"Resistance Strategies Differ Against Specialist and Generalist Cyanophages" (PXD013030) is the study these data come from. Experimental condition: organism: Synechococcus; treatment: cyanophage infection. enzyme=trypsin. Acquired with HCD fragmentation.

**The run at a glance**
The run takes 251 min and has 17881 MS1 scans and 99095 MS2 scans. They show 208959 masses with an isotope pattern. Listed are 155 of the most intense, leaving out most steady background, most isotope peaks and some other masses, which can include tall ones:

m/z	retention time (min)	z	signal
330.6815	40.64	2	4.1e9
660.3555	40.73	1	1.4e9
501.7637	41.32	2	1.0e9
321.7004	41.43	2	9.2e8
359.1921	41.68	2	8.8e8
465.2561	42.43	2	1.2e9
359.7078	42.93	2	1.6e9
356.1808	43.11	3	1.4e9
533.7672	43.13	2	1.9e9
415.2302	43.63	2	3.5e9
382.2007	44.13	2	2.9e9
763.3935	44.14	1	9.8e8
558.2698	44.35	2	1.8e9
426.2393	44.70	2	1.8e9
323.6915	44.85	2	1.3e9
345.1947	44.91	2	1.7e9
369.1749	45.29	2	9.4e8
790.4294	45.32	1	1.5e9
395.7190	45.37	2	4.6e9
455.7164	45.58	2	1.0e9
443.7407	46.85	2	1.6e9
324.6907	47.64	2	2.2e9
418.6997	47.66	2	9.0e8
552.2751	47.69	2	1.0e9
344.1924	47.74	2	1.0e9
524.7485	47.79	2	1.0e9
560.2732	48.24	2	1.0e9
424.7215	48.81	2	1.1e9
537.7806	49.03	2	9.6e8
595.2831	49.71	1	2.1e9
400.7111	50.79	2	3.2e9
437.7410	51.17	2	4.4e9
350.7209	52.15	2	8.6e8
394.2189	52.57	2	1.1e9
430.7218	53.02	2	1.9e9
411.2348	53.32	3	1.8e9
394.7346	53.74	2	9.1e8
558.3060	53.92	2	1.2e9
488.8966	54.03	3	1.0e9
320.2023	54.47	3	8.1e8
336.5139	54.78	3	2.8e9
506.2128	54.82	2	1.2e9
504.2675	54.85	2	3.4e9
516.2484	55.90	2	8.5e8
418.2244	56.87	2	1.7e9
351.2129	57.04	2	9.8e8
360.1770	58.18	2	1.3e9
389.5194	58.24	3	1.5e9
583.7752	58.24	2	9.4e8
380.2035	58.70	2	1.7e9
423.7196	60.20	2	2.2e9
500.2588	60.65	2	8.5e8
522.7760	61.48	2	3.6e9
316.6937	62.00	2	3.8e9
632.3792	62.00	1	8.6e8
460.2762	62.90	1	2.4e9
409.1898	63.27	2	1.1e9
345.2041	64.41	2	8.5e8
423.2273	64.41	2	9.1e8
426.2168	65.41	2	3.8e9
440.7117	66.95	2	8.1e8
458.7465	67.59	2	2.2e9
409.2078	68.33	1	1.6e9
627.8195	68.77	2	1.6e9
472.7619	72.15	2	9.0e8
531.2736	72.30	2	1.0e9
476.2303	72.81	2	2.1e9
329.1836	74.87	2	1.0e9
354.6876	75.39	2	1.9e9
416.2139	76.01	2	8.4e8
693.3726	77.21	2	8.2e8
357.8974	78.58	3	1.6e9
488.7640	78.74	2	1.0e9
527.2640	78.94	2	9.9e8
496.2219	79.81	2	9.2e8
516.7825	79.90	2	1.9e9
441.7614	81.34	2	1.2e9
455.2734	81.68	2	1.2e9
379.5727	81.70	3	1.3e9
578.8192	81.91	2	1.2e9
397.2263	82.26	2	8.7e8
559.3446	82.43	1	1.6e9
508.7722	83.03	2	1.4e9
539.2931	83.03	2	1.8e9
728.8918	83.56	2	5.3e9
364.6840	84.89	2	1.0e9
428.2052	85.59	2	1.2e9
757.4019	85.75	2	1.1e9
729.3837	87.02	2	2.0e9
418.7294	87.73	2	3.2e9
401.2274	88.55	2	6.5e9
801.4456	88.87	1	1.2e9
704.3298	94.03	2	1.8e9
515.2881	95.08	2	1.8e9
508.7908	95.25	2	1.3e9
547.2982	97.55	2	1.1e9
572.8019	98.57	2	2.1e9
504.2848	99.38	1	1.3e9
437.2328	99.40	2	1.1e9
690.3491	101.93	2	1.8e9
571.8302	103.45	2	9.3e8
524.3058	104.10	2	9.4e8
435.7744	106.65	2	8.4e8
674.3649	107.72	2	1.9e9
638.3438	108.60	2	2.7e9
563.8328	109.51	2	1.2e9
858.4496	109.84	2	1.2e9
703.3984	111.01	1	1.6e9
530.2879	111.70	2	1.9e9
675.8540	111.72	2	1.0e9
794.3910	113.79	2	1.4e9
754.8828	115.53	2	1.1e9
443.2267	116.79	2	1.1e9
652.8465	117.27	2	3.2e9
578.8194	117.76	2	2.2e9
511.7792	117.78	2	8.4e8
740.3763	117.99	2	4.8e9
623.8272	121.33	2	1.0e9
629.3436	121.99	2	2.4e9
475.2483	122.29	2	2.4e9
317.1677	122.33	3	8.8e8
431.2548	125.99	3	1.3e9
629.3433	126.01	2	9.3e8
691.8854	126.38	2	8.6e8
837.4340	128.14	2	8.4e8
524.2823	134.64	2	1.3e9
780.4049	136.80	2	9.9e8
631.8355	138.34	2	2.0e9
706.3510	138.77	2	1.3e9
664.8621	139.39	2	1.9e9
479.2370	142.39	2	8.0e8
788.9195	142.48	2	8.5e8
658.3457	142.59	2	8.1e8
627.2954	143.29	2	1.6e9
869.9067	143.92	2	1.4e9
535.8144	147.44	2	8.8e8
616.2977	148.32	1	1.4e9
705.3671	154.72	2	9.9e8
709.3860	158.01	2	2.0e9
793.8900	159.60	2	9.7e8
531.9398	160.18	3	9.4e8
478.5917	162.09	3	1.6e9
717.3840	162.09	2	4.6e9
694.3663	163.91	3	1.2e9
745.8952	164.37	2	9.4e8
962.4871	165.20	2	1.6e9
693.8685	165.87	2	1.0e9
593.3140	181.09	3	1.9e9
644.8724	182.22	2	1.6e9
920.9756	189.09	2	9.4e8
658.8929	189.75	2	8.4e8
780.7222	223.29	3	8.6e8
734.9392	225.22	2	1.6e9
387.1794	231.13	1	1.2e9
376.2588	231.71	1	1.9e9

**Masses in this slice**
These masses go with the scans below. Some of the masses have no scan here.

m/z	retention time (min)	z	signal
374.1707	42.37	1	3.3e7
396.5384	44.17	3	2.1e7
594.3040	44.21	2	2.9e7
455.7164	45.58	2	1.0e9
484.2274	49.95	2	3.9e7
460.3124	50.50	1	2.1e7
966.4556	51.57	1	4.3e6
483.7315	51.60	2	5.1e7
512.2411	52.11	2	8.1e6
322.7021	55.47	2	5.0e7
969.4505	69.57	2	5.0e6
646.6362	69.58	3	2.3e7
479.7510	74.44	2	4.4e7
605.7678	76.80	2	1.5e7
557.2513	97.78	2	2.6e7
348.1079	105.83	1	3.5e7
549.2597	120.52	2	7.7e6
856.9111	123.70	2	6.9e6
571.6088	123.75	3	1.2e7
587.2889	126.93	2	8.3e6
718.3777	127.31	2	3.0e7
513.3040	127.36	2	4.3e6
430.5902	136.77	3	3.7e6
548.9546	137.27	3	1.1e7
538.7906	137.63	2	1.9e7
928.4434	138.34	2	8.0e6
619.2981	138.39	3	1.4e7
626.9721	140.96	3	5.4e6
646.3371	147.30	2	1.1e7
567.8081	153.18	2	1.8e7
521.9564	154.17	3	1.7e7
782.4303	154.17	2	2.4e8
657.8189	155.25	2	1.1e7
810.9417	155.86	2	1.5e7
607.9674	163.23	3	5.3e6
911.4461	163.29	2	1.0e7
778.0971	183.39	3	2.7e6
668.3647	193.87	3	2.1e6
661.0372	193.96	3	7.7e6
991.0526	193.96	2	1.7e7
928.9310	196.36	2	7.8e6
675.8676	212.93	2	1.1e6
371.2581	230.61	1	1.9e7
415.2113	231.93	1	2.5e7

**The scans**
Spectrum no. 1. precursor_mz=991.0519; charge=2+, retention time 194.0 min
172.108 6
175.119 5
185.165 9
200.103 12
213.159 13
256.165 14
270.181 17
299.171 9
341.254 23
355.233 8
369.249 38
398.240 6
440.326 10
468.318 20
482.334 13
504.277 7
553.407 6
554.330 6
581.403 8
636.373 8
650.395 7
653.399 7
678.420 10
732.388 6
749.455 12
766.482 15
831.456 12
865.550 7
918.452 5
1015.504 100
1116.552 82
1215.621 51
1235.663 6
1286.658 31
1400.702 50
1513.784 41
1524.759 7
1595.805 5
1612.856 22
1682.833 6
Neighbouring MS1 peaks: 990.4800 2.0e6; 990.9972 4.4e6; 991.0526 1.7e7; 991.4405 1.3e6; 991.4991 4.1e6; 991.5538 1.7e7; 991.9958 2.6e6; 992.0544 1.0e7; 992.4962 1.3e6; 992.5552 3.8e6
Match: LVGVVLNAVTPGEVESLER [0.99]
Peak labels: 175.12 is y1 | 185.17 is a2 | 213.16 is b2 | 256.17 is internal VGV | 270.18 is b3 | 299.17 is internal LNA | 341.25 is a4 | 355.23 is internal VGVV | 369.25 is b4 | 398.24 is internal VLNA | 440.33 is a5 | 468.32 is b5 | 504.28 is y4 | 553.41 is a6 | 581.40 is b6 | 678.42 is b7-NH3 | 732.39 is y6 | 749.46 is b8-NH3 | 766.48 is b8 | 865.55 is b9 | 918.45 is y8 | 1015.50 is y9 | 1116.55 is y10 | 1215.62 is y11 | 1286.66 is y12 | 1400.70 is y13 | 1513.78 is y14 | 1612.86 is y15

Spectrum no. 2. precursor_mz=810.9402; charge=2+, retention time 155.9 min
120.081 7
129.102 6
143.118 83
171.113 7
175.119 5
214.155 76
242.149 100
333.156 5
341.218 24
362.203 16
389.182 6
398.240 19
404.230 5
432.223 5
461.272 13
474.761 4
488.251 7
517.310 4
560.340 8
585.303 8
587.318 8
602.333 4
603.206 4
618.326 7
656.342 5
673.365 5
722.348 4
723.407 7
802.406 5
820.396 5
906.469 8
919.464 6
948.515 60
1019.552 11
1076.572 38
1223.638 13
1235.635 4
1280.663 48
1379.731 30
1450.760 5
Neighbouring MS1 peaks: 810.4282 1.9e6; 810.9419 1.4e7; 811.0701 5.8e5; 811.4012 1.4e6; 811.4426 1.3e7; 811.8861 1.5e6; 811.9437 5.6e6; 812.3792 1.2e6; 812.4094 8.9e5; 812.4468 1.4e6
Match: (cam)-LAVGFGAPQYVVSQK [0.80]
Peak labels: 120.08 is immonium F | 129.10 is y1-H2O | 143.12 is a1 | 171.11 is b1 | 214.16 is a2 | 242.15 is b2 | 333.16 is internal GFGA | 341.22 is b3 | 362.20 is y3 | 389.18 is internal PQY | 398.24 is b4 | 461.27 is y4 | 474.76 is y8++ | 488.25 is internal PQYV | 560.34 is y5 | 587.32 is internal PQYVV | 602.33 is b6 | 673.37 is b7 | 723.41 is y6 | 948.52 is y8 | 1019.55 is y9 | 1076.57 is y10 | 1223.64 is y11 | 1280.66 is y12 | 1379.73 is y13 | 1450.76 is y14

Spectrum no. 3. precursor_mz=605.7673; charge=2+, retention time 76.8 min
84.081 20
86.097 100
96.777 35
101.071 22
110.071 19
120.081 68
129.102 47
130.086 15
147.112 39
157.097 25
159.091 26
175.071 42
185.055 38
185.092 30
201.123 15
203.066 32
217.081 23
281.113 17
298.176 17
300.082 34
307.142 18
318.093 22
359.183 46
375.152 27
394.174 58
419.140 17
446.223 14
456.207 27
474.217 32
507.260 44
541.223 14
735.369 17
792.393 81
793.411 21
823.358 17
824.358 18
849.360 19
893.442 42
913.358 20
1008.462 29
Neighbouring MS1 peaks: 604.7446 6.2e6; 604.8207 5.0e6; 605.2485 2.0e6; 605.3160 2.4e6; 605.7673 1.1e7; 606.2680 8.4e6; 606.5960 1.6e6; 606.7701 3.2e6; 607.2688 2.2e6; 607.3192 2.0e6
Match: DSDTGEVLSC(cam)K [0.99]
Peak labels: 84.08 is immonium K-NH3 | 86.10 is immonium L/I | 129.10 is y1-H2O | 130.09 is y1-NH3 | 147.11 is y1 | 175.07 is a2 | 185.06 is b2-H2O | 201.12 is internal LS | 203.07 is b2 | 217.08 is internal DT | 300.08 is b3-H2O | 307.14 is y2 | 318.09 is b3 | 359.18 is y6-H2O++ | 394.17 is y3 | 419.14 is b4 | 507.26 is y4 | 735.37 is y6 | 792.39 is y7 | 893.44 is y8 | 1008.46 is y9

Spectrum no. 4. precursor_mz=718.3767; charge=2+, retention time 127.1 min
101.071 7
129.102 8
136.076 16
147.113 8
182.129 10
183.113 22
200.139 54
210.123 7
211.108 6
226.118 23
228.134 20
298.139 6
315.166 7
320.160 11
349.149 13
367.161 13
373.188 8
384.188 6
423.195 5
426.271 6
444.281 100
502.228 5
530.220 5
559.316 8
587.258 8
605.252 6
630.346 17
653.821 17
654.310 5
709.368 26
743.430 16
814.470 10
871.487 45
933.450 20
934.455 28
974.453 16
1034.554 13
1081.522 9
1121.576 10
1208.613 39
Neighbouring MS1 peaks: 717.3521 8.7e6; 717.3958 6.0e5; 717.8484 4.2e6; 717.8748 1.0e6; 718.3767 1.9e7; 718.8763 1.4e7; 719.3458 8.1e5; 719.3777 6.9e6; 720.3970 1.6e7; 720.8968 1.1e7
Match: QVSSYGALADPSLK [0.99]
Peak labels: 101.07 is a1 | 129.10 is y1-H2O | 136.08 is immonium Y | 147.11 is y1 | 200.14 is a2 | 210.12 is b2-H2O | 211.11 is b2-NH3 | 228.13 is b2 | 298.14 is b3-NH3 | 315.17 is b3 | 384.19 is b4-H2O | 426.27 is y4-H2O | 444.28 is y4 | 605.25 is b6-NH3 | 630.35 is y6 | 709.37 is precursor-H2O++ | 743.43 is y7 | 814.47 is y8 | 871.49 is y9 | 974.45 is b10-H2O | 1034.55 is y10 | 1121.58 is y11 | 1208.61 is y12

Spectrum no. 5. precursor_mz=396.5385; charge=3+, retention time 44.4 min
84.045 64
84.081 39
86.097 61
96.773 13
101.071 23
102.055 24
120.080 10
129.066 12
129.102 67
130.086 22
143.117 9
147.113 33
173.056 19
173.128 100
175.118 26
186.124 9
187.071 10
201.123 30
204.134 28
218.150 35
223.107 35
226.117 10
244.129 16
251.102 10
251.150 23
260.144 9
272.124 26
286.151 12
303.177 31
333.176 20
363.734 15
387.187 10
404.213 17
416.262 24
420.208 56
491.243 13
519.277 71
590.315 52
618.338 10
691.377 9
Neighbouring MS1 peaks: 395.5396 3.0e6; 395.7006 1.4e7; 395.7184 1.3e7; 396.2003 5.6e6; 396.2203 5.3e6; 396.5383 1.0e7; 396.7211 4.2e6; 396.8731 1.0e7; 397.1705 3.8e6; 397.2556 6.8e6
Match: KEEQEQLQR [0.90]
Peak labels: 84.05 is immonium E-H2O | 84.08 is immonium K-NH3 | 86.10 is immonium L/I | 101.07 is immonium Q | 102.06 is immonium E | 175.12 is y1 | 286.15 is y2-NH3 | 303.18 is y2 | 387.19 is b3 | 416.26 is y3

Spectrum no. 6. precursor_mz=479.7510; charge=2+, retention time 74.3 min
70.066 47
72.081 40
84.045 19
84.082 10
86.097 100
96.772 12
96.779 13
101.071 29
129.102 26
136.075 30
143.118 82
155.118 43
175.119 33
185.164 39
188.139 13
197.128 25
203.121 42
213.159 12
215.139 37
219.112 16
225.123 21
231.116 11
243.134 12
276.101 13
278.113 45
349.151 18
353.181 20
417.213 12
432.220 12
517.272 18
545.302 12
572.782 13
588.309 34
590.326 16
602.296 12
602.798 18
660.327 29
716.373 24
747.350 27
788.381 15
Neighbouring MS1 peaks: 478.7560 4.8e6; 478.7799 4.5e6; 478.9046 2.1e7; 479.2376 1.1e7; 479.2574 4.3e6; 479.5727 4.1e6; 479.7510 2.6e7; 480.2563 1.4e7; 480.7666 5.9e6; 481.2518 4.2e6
Match: ELQANLDR [0.80]
Peak labels: 84.05 is immonium E-H2O | 86.10 is immonium L/I | 101.07 is immonium Q | 175.12 is y1 | 215.14 is a2 | 225.12 is b2-H2O | 243.13 is b2 | 353.18 is b3-H2O | 517.27 is y4 | 588.31 is y5 | 716.37 is y6

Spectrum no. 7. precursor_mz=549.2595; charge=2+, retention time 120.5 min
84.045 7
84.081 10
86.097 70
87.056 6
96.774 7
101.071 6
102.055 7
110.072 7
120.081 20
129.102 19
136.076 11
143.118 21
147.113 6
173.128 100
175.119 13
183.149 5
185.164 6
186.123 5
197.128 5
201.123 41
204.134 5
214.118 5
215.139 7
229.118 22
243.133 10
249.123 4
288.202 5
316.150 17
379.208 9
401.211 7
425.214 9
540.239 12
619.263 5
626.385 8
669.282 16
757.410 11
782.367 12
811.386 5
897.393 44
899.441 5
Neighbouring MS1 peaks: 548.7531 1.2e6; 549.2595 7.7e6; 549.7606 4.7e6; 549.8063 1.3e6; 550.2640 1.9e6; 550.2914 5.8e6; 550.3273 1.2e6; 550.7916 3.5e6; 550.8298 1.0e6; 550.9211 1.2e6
Match: SIDLEDYSR [0.99]
Peak labels: 84.05 is immonium E-H2O | 86.10 is immonium L/I | 102.06 is immonium E | 136.08 is immonium Y | 173.13 is a2 | 175.12 is y1 | 201.12 is b2 | 215.14 is internal LE-CO | 229.12 is internal ID | 243.13 is internal LE | 316.15 is b3 | 425.21 is y3 | 540.24 is y4 | 669.28 is y5 | 782.37 is y6 | 897.39 is y7

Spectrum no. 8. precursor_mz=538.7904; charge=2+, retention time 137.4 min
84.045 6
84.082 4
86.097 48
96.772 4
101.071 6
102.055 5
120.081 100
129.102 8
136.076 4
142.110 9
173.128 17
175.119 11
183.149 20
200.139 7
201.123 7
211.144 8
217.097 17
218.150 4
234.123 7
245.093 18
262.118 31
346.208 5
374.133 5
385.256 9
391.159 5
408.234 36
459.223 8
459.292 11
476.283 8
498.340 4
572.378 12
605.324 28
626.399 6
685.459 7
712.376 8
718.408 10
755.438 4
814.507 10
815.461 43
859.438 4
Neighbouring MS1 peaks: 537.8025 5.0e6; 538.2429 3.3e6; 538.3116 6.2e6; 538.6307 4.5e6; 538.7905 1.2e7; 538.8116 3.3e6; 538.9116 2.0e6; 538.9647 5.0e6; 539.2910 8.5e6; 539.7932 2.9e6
Match: FNPIETISR [0.99]
Peak labels: 84.05 is immonium E-H2O | 86.10 is immonium L/I | 102.06 is immonium E | 120.08 is immonium F | 173.13 is internal IS-CO | 175.12 is y1 | 183.15 is internal PI-CO | 201.12 is internal IS | 211.14 is internal PI | 234.12 is a2 | 245.09 is b2-NH3 | 262.12 is b2 | 408.23 is y7++ | 476.28 is y4 | 605.32 is y5 | 718.41 is y6 | 815.46 is y7

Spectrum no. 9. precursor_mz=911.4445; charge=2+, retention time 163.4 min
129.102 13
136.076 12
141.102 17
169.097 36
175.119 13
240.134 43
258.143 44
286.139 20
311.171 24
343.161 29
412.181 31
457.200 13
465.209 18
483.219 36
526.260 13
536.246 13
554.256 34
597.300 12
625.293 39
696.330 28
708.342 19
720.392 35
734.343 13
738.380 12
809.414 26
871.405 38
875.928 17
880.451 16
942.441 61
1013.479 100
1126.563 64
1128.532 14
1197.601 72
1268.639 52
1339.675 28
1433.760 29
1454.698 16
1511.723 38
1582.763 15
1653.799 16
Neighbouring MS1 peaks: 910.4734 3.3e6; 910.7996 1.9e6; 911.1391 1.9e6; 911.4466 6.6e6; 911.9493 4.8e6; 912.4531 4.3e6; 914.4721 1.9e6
Match: APAAGDAAALAAYNNTFGR [0.99]
Peak labels: 136.08 is immonium Y | 141.10 is a2 | 169.10 is b2 | 175.12 is y1 | 240.13 is b3 | 311.17 is b4 | 412.18 is internal PAAGD | 465.21 is b6-H2O | 483.22 is b6 | 526.26 is a7 | 536.25 is b7-H2O | 554.26 is b7 | 597.30 is a8 | 625.29 is b8 | 696.33 is b9 | 708.34 is y6 | 809.41 is b10 | 871.41 is y7 | 875.93 is y18++ | 880.45 is b11 | 942.44 is y8 | 1013.48 is y9 | 1126.56 is y10 | 1197.60 is y11 | 1268.64 is y12 | 1339.68 is y13 | 1454.70 is y14 | 1511.72 is y15 | 1582.76 is y16 | 1653.80 is y17

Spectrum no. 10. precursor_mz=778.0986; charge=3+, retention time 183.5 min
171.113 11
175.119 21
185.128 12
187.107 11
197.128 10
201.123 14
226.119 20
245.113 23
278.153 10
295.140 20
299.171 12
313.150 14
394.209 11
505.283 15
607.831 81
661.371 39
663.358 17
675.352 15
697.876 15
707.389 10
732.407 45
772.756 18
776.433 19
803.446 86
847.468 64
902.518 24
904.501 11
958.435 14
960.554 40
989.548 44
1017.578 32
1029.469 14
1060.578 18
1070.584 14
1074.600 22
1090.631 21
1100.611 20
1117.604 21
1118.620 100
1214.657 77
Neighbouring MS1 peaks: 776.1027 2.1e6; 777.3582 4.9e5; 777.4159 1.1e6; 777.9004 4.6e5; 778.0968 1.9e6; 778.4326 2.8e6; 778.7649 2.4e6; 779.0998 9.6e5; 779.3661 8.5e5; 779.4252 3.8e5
Match: LRETYLALGTPGASVAAGVNLMK [0.99]
Peak labels: 171.11 is internal LG | 185.13 is internal LA | 187.11 is internal SV | 226.12 is internal PGA | 278.15 is y2 | 299.17 is internal VAAG | 313.15 is internal GTPG | 505.28 is y4 | 607.83 is y13++ | 661.37 is y6 | 732.41 is y7 | 776.43 is b6 | 803.45 is y8 | 847.47 is b7 | 902.52 is y9 | 960.55 is b8 | 989.55 is y10 | 1017.58 is b9 | 1060.58 is y11 | 1090.63 is a10 | 1100.61 is b10-H2O | 1117.60 is y12 | 1118.62 is b10 | 1214.66 is y13

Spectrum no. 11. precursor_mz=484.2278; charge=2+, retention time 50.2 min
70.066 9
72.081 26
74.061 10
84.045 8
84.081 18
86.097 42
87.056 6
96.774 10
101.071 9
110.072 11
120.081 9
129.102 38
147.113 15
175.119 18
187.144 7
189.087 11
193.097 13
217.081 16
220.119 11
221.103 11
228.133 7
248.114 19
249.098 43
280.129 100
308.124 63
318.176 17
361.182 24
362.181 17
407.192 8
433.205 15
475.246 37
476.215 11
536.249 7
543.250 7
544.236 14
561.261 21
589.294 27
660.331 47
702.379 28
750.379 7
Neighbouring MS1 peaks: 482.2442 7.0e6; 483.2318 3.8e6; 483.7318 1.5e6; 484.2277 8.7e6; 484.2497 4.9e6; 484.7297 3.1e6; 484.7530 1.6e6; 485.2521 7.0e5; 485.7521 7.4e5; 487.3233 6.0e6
Match: (cam)-SYVQDGNK [0.65]
Peak labels: 72.08 is immonium V | 84.05 is immonium Q-NH3 | 84.08 is immonium K-NH3 | 87.06 is immonium N | 101.07 is immonium Q | 129.10 is y1-H2O | 147.11 is y1 | 228.13 is internal VQ | 280.13 is a2 | 308.12 is b2 | 318.18 is y3 | 407.19 is b3 | 433.21 is y4 | 543.25 is y5-H2O | 544.24 is y5-NH3 | 561.26 is y5 | 660.33 is y6

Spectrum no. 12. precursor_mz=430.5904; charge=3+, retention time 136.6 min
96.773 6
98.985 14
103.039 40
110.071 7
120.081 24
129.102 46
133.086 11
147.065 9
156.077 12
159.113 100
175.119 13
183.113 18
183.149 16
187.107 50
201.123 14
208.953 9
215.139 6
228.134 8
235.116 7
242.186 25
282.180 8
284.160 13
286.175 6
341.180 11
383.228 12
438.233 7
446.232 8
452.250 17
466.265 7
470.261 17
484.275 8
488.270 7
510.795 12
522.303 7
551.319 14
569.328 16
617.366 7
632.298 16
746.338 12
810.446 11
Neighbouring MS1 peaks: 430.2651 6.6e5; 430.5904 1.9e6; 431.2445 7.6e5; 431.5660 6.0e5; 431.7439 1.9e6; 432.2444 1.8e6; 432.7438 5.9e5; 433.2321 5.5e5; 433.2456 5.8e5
Match: SLSSLLSLEIAR selected as M+1 [0.50]
Peak labels: 175.12 is y1 | 183.11 is b2-H2O | 201.12 is b2 | 470.26 is b5-H2O | 488.27 is b5

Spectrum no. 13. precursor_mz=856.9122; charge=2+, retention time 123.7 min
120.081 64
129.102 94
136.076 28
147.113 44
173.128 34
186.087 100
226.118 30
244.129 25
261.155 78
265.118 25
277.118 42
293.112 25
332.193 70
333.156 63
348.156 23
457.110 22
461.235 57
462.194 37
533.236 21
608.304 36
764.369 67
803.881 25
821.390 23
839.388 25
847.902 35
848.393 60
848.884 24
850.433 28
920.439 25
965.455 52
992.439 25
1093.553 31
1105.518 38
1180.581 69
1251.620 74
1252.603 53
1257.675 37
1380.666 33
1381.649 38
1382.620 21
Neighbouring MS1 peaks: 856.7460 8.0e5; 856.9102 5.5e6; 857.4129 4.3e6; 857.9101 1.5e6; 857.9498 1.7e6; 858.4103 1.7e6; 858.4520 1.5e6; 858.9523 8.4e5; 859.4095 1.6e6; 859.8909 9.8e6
Match: ANFEASKDELFEANK [0.99]
Peak labels: 120.08 is immonium F | 129.10 is y1-H2O | 147.11 is y1 | 186.09 is b2 | 244.13 is y2-NH3 | 261.16 is y2 | 277.12 is internal FE | 332.19 is y3 | 333.16 is b3 | 348.16 is internal FEA | 461.24 is y4 | 462.19 is b4 | 533.24 is b5 | 608.30 is y5 | 764.37 is y13++ | 821.39 is y14++ | 847.90 is precursor-H2O++ | 848.39 is precursor-NH3++ | 850.43 is y7 | 965.46 is y8 | 992.44 is b9 | 1093.55 is y9 | 1105.52 is b10 | 1180.58 is y10 | 1251.62 is y11 | 1380.67 is y12

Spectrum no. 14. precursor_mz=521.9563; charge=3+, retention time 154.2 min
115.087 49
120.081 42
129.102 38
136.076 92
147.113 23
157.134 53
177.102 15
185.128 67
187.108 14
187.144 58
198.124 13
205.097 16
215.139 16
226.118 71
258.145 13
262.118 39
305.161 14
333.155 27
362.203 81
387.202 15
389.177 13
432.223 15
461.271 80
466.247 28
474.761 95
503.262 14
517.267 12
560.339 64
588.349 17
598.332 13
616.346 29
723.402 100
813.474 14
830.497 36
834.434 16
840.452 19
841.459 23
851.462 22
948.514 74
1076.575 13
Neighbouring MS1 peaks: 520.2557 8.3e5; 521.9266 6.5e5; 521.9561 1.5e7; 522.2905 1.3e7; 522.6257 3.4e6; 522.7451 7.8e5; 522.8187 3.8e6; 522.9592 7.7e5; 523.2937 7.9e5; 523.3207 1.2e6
Match: LAVGFGAPQYVVSQK [0.99]
Peak labels: 120.08 is immonium F | 129.10 is y1-H2O | 136.08 is immonium Y | 147.11 is y1 | 157.13 is a2 | 177.10 is internal GF-CO | 185.13 is b2 | 187.11 is internal VS | 198.12 is internal PQ-CO | 205.10 is internal GF | 226.12 is internal PQ | 258.15 is y2-NH3 | 262.12 is internal GFG | 333.16 is internal GFGA | 362.20 is y3 | 461.27 is y4 | 466.25 is y8-NH3++ | 474.76 is y8++ | 560.34 is y5 | 588.35 is a7 | 598.33 is b7-H2O | 616.35 is b7 | 723.40 is y6 | 834.43 is y7-NH3 | 841.46 is b9 | 851.46 is y7 | 948.51 is y8 | 1076.58 is y10

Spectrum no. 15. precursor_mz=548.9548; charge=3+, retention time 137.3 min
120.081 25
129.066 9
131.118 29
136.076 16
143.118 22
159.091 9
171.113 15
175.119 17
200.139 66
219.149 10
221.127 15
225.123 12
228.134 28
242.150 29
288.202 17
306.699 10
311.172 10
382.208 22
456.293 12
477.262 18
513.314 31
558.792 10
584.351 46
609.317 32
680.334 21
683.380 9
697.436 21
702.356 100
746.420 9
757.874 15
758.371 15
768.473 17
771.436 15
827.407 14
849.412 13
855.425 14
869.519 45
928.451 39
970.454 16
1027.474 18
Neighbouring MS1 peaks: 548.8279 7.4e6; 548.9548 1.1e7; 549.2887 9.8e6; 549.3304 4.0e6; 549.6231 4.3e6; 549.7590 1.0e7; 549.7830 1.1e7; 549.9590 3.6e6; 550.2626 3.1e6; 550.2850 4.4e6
Match: LQWTYPEDRPLAR [0.99]
Peak labels: 136.08 is immonium Y | 159.09 is immonium W | 175.12 is y1 | 225.12 is b2-NH3 | 242.15 is b2 | 306.70 is y5++ | 456.29 is y4 | 477.26 is y8++ | 558.79 is y9++ | 609.32 is y10++ | 702.36 is y11++ | 757.87 is y12-NH3++ | 758.37 is y12-NH3++ iso1

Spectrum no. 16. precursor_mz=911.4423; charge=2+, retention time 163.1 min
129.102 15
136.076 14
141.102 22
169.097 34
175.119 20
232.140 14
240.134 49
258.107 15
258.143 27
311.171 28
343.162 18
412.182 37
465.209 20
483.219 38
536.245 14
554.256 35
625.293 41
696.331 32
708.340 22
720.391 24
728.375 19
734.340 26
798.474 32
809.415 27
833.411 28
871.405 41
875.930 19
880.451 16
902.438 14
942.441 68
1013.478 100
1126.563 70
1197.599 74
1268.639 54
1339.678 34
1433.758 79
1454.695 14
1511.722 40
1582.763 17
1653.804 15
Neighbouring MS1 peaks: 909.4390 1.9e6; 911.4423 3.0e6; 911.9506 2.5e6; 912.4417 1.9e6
The same precursor as scan 9 and at about the same time. The peaks in common include scan 9's y11, y12, y13, y14, y15, y16, y17 and y18++.
Match: APAAGDAAALAAYNNTFGR [0.90]
Peak labels: 136.08 is immonium Y | 141.10 is a2 | 169.10 is b2 | 175.12 is y1 | 232.14 is y2 | 240.13 is b3 | 258.11 is internal DAA | 311.17 is b4 | 412.18 is internal PAAGD | 465.21 is b6-H2O | 483.22 is b6 | 536.25 is b7-H2O | 554.26 is b7 | 625.29 is b8 | 696.33 is b9 | 708.34 is y6 | 809.42 is b10 | 871.41 is y7 | 875.93 is y18++ | 880.45 is b11 | 902.44 is precursor-H2O++ | 942.44 is y8 | 1013.48 is y9 | 1126.56 is y10 | 1197.60 is y11 | 1268.64 is y12 | 1339.68 is y13 | 1454.70 is y14 | 1511.72 is y15 | 1582.76 is y16 | 1653.80 is y17

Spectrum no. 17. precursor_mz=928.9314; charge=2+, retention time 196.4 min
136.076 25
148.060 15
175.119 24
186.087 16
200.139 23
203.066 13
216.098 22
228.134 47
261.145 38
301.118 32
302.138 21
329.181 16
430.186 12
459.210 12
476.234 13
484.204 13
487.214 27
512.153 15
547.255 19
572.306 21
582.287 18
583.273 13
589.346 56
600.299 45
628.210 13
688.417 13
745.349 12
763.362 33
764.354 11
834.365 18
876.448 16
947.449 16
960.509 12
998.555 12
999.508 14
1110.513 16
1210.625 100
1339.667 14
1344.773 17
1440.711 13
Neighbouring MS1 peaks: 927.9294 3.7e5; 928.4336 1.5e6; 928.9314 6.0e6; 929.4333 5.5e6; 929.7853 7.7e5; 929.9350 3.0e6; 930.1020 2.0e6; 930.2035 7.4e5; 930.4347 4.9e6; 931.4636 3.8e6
Match: SDVQGLYLDTASMTNLE [0.99]
Peak labels: 136.08 is immonium Y | 148.06 is y1 | 203.07 is b2 | 261.15 is y2 | 302.14 is b3 | 329.18 is internal TNL | 459.21 is y4-NH3 | 476.23 is y4 | 487.21 is b5 | 572.31 is a6 | 582.29 is b6-H2O | 583.27 is b6-NH3 | 600.30 is b6 | 745.35 is b7-H2O | 763.36 is b7 | 876.45 is b8

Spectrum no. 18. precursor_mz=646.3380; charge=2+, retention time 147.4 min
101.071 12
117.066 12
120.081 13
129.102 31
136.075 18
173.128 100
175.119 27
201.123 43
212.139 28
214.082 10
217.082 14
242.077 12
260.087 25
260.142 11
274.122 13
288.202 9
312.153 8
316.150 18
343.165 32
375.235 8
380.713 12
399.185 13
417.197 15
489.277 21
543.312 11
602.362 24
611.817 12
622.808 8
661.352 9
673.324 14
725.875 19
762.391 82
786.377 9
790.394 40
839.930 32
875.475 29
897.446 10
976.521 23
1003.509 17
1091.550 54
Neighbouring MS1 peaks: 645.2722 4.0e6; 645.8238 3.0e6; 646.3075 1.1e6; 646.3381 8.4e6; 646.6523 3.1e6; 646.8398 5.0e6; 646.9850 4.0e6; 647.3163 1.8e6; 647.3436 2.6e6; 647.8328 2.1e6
Match: SLDTLC(cam)INSIR [0.99]
Peak labels: 173.13 is a2 | 175.12 is y1 | 201.12 is b2 | 217.08 is internal DT | 274.12 is internal LC(cam) | 288.20 is y2 | 316.15 is b3 | 375.24 is y3 | 399.19 is b4-H2O | 417.20 is b4 | 489.28 is y4 | 602.36 is y5 | 762.39 is y6 | 875.48 is y7 | 976.52 is y8 | 1091.55 is y9

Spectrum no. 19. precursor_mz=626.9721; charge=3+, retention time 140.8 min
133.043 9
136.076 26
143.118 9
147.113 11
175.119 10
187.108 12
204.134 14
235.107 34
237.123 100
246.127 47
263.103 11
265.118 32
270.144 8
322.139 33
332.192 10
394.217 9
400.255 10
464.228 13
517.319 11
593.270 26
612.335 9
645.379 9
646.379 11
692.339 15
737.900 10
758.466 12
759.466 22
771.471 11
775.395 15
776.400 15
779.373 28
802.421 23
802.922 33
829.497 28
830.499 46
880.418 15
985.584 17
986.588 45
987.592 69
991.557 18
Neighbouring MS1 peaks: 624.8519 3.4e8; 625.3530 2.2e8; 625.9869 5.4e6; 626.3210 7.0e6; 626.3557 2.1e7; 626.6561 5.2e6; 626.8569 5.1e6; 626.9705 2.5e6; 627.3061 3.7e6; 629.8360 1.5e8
Match: (cam)-TKLPDLNC(cam)TSVESAMR [0.45]; alternatively TK(cam)LPDLNC(cam)TSVESAMR [0.25]
The site of the modification is ambiguous.
Peak labels (top candidate): 133.04 is immonium C(cam) | 175.12 is y1 | 270.14 is b2-NH3 | 400.26 is b3 | 464.23 is y4 | 593.27 is y5 | 612.34 is b5 | 692.34 is y6 | 779.37 is y7 | 880.42 is y8

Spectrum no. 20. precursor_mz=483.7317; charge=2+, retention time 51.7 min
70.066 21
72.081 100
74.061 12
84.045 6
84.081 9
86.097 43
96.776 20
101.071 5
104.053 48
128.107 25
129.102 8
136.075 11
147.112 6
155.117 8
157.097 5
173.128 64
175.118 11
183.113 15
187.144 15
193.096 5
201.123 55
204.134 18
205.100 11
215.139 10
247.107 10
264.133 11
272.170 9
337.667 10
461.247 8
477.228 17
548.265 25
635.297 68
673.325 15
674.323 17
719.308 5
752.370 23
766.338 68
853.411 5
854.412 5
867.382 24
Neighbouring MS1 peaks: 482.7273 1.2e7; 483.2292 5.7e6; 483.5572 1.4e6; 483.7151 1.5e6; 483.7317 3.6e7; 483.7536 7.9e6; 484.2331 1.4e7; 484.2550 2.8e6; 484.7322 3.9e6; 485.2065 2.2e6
Match: VTMSAGTDGK [0.99]
Peak labels: 72.08 is immonium V | 74.06 is immonium T | 84.08 is immonium K-NH3 | 104.05 is immonium M | 129.10 is y1-H2O | 147.11 is y1 | 173.13 is a2 | 183.11 is b2-H2O | 201.12 is b2 | 204.13 is y2 | 477.23 is y5 | 548.27 is y6 | 635.30 is y7 | 766.34 is y8 | 867.38 is y9

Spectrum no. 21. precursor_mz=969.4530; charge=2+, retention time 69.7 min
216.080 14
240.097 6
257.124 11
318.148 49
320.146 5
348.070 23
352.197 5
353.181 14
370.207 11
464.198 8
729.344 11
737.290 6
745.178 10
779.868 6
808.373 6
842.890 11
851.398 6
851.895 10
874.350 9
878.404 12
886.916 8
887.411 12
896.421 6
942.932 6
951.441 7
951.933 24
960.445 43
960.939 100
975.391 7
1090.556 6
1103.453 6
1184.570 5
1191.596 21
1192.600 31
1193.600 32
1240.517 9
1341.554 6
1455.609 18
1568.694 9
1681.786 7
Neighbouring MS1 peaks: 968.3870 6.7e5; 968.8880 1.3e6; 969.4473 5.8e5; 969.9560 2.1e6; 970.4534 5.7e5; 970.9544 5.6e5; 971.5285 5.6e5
Match: QQLINTHQTHGTDTGSAE [0.99]
Peak labels: 240.10 is b2-NH3 | 257.12 is b2 | 352.20 is b3-H2O | 353.18 is b3-NH3 | 370.21 is b3 | 464.20 is y5 | 729.34 is b13-NH3++ | 737.29 is y8 | 779.87 is b14-NH3++ | 808.37 is b15-NH3++ | 851.40 is b16-H2O++ | 851.90 is b16-NH3++ | 874.35 is y9 | 886.92 is b17-H2O++ | 887.41 is b17-NH3++ | 896.42 is y17-H2O++ | 960.45 is precursor-H2O++ | 960.94 is precursor-NH3++ | 975.39 is y10 | 1103.45 is y11 | 1184.57 is b10-NH3 | 1240.52 is y12 | 1341.55 is y13 | 1455.61 is y14 | 1568.69 is y15 | 1681.79 is y16

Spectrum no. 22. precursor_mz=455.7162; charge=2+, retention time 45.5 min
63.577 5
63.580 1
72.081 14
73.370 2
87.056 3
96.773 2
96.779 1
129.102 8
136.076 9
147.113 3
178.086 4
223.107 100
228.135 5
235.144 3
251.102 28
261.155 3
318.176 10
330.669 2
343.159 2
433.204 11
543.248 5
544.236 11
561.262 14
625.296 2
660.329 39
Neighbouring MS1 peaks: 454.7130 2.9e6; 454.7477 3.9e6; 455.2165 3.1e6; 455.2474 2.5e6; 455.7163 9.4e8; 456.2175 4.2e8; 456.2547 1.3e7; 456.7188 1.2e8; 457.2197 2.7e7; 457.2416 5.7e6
Match: SYVQDGNK [0.99]
Peak labels: 72.08 is immonium V | 87.06 is immonium N | 129.10 is y1-H2O | 136.08 is immonium Y | 147.11 is y1 | 223.11 is a2 | 228.14 is internal VQ | 251.10 is b2 | 261.16 is y2 | 318.18 is y3 | 330.67 is y6++ | 343.16 is internal VQD | 433.20 is y4 | 543.25 is y5-H2O | 544.24 is y5-NH3 | 561.26 is y5 | 660.33 is y6

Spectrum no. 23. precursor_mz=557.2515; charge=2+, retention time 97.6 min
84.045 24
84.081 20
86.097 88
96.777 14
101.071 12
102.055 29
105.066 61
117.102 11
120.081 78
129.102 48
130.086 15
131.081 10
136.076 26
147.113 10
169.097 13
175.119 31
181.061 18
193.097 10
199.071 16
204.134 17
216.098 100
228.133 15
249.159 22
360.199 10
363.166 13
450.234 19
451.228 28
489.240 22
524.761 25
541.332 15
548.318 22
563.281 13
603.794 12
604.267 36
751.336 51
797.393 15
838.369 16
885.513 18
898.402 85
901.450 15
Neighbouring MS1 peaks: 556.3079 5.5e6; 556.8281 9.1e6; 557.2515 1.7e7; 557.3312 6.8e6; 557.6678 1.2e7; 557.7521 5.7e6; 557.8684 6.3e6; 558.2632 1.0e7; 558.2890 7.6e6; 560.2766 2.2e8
Match: SQFFDEQGR [0.99]
Peak labels: 84.05 is immonium E-H2O | 101.07 is immonium Q | 102.06 is immonium E | 120.08 is immonium F | 175.12 is y1 | 199.07 is b2-NH3 | 216.10 is b2 | 360.20 is y3 | 363.17 is b3 | 489.24 is y4 | 604.27 is y5 | 751.34 is y6 | 898.40 is y7

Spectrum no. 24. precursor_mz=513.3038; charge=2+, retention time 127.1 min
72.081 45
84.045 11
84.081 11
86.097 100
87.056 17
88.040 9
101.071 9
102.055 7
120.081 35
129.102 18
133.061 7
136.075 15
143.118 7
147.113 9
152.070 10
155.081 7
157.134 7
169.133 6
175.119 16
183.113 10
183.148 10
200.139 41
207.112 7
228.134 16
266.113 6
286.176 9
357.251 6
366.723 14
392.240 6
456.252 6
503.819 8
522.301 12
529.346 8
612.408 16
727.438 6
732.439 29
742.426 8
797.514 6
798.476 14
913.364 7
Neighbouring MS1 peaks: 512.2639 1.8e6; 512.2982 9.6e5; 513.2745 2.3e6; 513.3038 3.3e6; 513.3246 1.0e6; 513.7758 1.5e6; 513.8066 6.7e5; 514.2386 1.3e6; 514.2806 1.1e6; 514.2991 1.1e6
Match: NLADPVVGLK [0.90]
Peak labels: 72.08 is immonium V | 84.08 is immonium K-NH3 | 86.10 is immonium L/I | 87.06 is a1 | 88.04 is immonium D | 129.10 is y1-H2O | 147.11 is y1 | 200.14 is a2 | 228.13 is b2 | 612.41 is y6 | 727.44 is y7 | 798.48 is y8

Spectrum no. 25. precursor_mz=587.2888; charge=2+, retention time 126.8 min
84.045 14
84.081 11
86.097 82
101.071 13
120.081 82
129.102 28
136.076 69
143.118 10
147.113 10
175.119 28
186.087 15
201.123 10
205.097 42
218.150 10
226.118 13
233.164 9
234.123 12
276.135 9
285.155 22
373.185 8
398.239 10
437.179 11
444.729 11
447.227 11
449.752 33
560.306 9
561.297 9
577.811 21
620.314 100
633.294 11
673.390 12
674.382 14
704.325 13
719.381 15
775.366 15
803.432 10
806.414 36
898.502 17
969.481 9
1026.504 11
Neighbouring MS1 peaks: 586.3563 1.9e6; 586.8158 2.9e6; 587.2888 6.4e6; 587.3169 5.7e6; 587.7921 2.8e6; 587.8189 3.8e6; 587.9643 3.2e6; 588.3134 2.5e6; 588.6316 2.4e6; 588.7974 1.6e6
Match: FGYSVPNAYR [0.99]
Peak labels: 120.08 is immonium F | 136.08 is immonium Y | 175.12 is y1 | 186.09 is internal NA | 205.10 is b2 | 437.18 is b4-H2O | 620.31 is y5 | 719.38 is y6 | 806.41 is y7 | 969.48 is y8 | 1026.50 is y9

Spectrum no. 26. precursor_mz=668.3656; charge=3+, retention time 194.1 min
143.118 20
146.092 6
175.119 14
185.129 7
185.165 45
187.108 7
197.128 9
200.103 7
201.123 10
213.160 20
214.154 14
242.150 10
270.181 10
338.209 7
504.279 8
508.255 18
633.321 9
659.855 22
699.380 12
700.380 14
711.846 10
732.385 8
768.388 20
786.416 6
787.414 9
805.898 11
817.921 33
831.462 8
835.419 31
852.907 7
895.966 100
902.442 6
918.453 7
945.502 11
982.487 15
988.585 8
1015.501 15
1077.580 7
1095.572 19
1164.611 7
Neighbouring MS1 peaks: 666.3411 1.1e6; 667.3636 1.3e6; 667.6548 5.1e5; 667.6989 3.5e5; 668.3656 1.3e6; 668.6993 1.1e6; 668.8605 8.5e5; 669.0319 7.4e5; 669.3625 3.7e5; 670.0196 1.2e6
Match: none found

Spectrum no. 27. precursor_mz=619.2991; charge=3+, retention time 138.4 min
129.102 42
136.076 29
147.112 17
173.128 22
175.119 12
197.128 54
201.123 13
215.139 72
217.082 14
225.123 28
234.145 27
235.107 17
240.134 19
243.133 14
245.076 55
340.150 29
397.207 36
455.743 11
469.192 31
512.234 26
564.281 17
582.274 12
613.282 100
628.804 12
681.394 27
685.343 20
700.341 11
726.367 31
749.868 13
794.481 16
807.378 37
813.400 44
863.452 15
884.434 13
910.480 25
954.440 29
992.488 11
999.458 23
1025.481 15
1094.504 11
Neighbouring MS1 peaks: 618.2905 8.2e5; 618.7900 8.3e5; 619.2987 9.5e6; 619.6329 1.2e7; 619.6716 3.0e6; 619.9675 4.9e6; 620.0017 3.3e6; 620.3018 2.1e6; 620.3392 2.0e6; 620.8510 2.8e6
Match: ELDEIEKDASLTDYSK [0.99]
Peak labels: 129.10 is y1-H2O | 136.08 is immonium Y | 147.11 is y1 | 173.13 is internal SL-CO | 201.12 is internal SL | 215.14 is a2 | 217.08 is internal TD | 225.12 is b2-H2O | 234.15 is y2 | 243.13 is b2 | 245.08 is internal DE | 340.15 is b3-H2O | 397.21 is y3 | 469.19 is b4-H2O | 512.23 is y4 | 564.28 is y10++ | 582.27 is b5-H2O | 613.28 is y5 | 628.80 is y11++ | 685.34 is y12++ | 726.37 is y6 | 749.87 is y13++ | 807.38 is y14++ | 813.40 is y7 | 884.43 is y8 | 954.44 is b8-H2O | 999.46 is y9 | 1025.48 is b9-H2O

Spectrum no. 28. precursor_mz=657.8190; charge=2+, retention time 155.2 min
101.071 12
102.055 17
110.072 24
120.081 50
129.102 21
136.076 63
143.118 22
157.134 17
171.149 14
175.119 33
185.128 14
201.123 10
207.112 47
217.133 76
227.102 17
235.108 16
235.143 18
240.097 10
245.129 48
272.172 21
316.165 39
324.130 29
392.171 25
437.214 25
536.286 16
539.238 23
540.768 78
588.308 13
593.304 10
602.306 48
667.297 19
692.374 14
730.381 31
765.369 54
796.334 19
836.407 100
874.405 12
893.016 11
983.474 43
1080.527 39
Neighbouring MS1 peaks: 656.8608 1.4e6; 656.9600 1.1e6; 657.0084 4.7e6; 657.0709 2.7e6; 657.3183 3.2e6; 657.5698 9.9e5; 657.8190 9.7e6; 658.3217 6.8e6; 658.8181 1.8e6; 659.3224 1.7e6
Match: AYPFAYGC(cam)IPR [0.99]
Peak labels: 120.08 is immonium F | 136.08 is immonium Y | 175.12 is y1 | 207.11 is a2 | 217.13 is internal PF-CO | 235.11 is b2 | 245.13 is internal PF | 272.17 is y2 | 316.17 is internal PFA | 540.77 is y9++ | 602.31 is y5 | 765.37 is y6 | 836.41 is y7 | 983.47 is y8 | 1080.53 is y9

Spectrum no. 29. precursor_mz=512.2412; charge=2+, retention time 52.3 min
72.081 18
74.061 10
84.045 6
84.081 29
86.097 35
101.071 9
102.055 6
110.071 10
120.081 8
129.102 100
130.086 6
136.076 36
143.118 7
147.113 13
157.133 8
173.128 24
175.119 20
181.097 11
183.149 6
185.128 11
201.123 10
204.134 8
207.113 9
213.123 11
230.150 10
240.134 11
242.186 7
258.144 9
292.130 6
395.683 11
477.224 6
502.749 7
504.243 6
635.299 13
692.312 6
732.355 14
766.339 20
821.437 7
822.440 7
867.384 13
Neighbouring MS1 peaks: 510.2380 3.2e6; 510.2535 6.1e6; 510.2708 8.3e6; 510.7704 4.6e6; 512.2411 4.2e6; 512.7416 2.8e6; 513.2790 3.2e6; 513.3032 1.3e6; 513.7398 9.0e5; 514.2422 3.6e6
Compared with scan 20, the neutral mass is about 57.02 Da heavier. Recurring here: that scan's y1, y2, y7, y8 and y9. Shifted by that mass: scan 20's b2 to 258.14.
Match: (cam)-VTMSAGTDGK [0.85]
Peak labels: 72.08 is immonium V | 74.06 is immonium T | 84.08 is immonium K-NH3 | 129.10 is a1 | 130.09 is y1-NH3 | 147.11 is y1 | 204.13 is y2 | 230.15 is a2 | 240.13 is b2-H2O | 258.14 is b2 | 635.30 is y7 | 766.34 is y8 | 867.38 is y9

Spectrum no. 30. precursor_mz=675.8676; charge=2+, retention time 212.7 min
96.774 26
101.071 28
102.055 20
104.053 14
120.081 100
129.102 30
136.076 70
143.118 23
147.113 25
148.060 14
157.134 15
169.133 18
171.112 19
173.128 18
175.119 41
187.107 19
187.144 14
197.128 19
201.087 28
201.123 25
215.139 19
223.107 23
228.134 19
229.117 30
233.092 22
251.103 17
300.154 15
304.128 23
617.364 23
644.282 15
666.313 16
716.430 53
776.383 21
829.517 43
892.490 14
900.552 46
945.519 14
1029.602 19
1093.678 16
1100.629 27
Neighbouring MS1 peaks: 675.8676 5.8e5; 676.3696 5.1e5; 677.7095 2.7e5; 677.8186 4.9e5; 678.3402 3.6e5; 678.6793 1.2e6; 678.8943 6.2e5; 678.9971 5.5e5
Match: YSAEAIVDTILR [0.99]
Peak labels: 102.06 is immonium E | 136.08 is immonium Y | 175.12 is y1 | 223.11 is a2 | 233.09 is b2-H2O | 251.10 is b2 | 304.13 is b3-H2O | 617.36 is y5 | 716.43 is y6 | 829.52 is y7 | 900.55 is y8 | 1029.60 is y9 | 1100.63 is y10

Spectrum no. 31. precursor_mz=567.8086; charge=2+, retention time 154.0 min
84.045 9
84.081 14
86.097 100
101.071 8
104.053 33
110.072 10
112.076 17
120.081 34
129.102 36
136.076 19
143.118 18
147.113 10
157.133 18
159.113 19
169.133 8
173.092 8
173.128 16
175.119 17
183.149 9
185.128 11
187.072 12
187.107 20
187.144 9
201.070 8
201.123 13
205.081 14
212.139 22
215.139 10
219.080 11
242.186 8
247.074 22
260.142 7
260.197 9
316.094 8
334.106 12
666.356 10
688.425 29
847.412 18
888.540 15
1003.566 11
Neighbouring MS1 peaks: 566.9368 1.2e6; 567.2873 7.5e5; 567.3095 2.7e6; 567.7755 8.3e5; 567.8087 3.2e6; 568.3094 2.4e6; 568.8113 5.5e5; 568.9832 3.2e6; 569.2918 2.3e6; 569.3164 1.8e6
Match: MDSISVIELK [0.99]
Peak labels: 84.05 is immonium E-H2O | 84.08 is immonium K-NH3 | 86.10 is immonium L/I | 104.05 is immonium M | 129.10 is y1-H2O | 147.11 is y1 | 219.08 is a2 | 242.19 is y2-H2O | 247.07 is b2 | 260.20 is y2 | 316.09 is b3-H2O | 334.11 is b3 | 688.43 is y6 | 888.54 is y8 | 1003.57 is y9

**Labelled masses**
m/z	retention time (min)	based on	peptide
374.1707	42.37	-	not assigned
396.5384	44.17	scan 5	KEEQEQLQR
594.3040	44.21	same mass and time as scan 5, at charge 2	KEEQEQLQR
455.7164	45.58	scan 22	SYVQDGNK
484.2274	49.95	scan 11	(cam)-SYVQDGNK (uncertain)
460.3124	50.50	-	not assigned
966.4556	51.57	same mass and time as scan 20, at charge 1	VTMSAGTDGK
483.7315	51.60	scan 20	VTMSAGTDGK
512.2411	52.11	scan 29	(cam)-VTMSAGTDGK
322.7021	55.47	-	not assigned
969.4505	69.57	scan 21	QQLINTHQTHGTDTGSAE
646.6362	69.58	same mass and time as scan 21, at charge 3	QQLINTHQTHGTDTGSAE
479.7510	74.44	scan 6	ELQANLDR (uncertain)
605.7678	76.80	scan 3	DSDTGEVLSC(cam)K
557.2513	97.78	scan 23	SQFFDEQGR
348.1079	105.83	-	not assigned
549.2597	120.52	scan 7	SIDLEDYSR
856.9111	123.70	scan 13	ANFEASKDELFEANK
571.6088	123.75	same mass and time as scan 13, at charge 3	ANFEASKDELFEANK
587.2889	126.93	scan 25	FGYSVPNAYR
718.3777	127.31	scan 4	QVSSYGALADPSLK
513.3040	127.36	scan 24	NLADPVVGLK
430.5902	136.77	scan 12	SLSSLLSLEIAR selected as M+1 (uncertain)
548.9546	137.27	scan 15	LQWTYPEDRPLAR
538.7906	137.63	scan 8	FNPIETISR
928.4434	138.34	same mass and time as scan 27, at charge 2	ELDEIEKDASLTDYSK
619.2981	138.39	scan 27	ELDEIEKDASLTDYSK
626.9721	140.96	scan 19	(cam)-TKLPDLNC(cam)TSVESAMR (only a guess)
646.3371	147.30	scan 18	SLDTLC(cam)INSIR
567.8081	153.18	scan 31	MDSISVIELK
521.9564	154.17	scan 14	LAVGFGAPQYVVSQK
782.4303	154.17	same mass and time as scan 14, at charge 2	LAVGFGAPQYVVSQK
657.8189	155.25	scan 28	AYPFAYGC(cam)IPR
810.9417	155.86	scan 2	(cam)-LAVGFGAPQYVVSQK (uncertain)
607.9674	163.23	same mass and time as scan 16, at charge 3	APAAGDAAALAAYNNTFGR
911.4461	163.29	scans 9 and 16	APAAGDAAALAAYNNTFGR
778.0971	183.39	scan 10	LRETYLALGTPGASVAAGVNLMK
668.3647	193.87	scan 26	not assigned
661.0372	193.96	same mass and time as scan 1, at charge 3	LVGVVLNAVTPGEVESLER
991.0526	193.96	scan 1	LVGVVLNAVTPGEVESLER
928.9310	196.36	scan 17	SDVQGLYLDTASMTNLE
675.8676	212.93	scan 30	YSAEAIVDTILR
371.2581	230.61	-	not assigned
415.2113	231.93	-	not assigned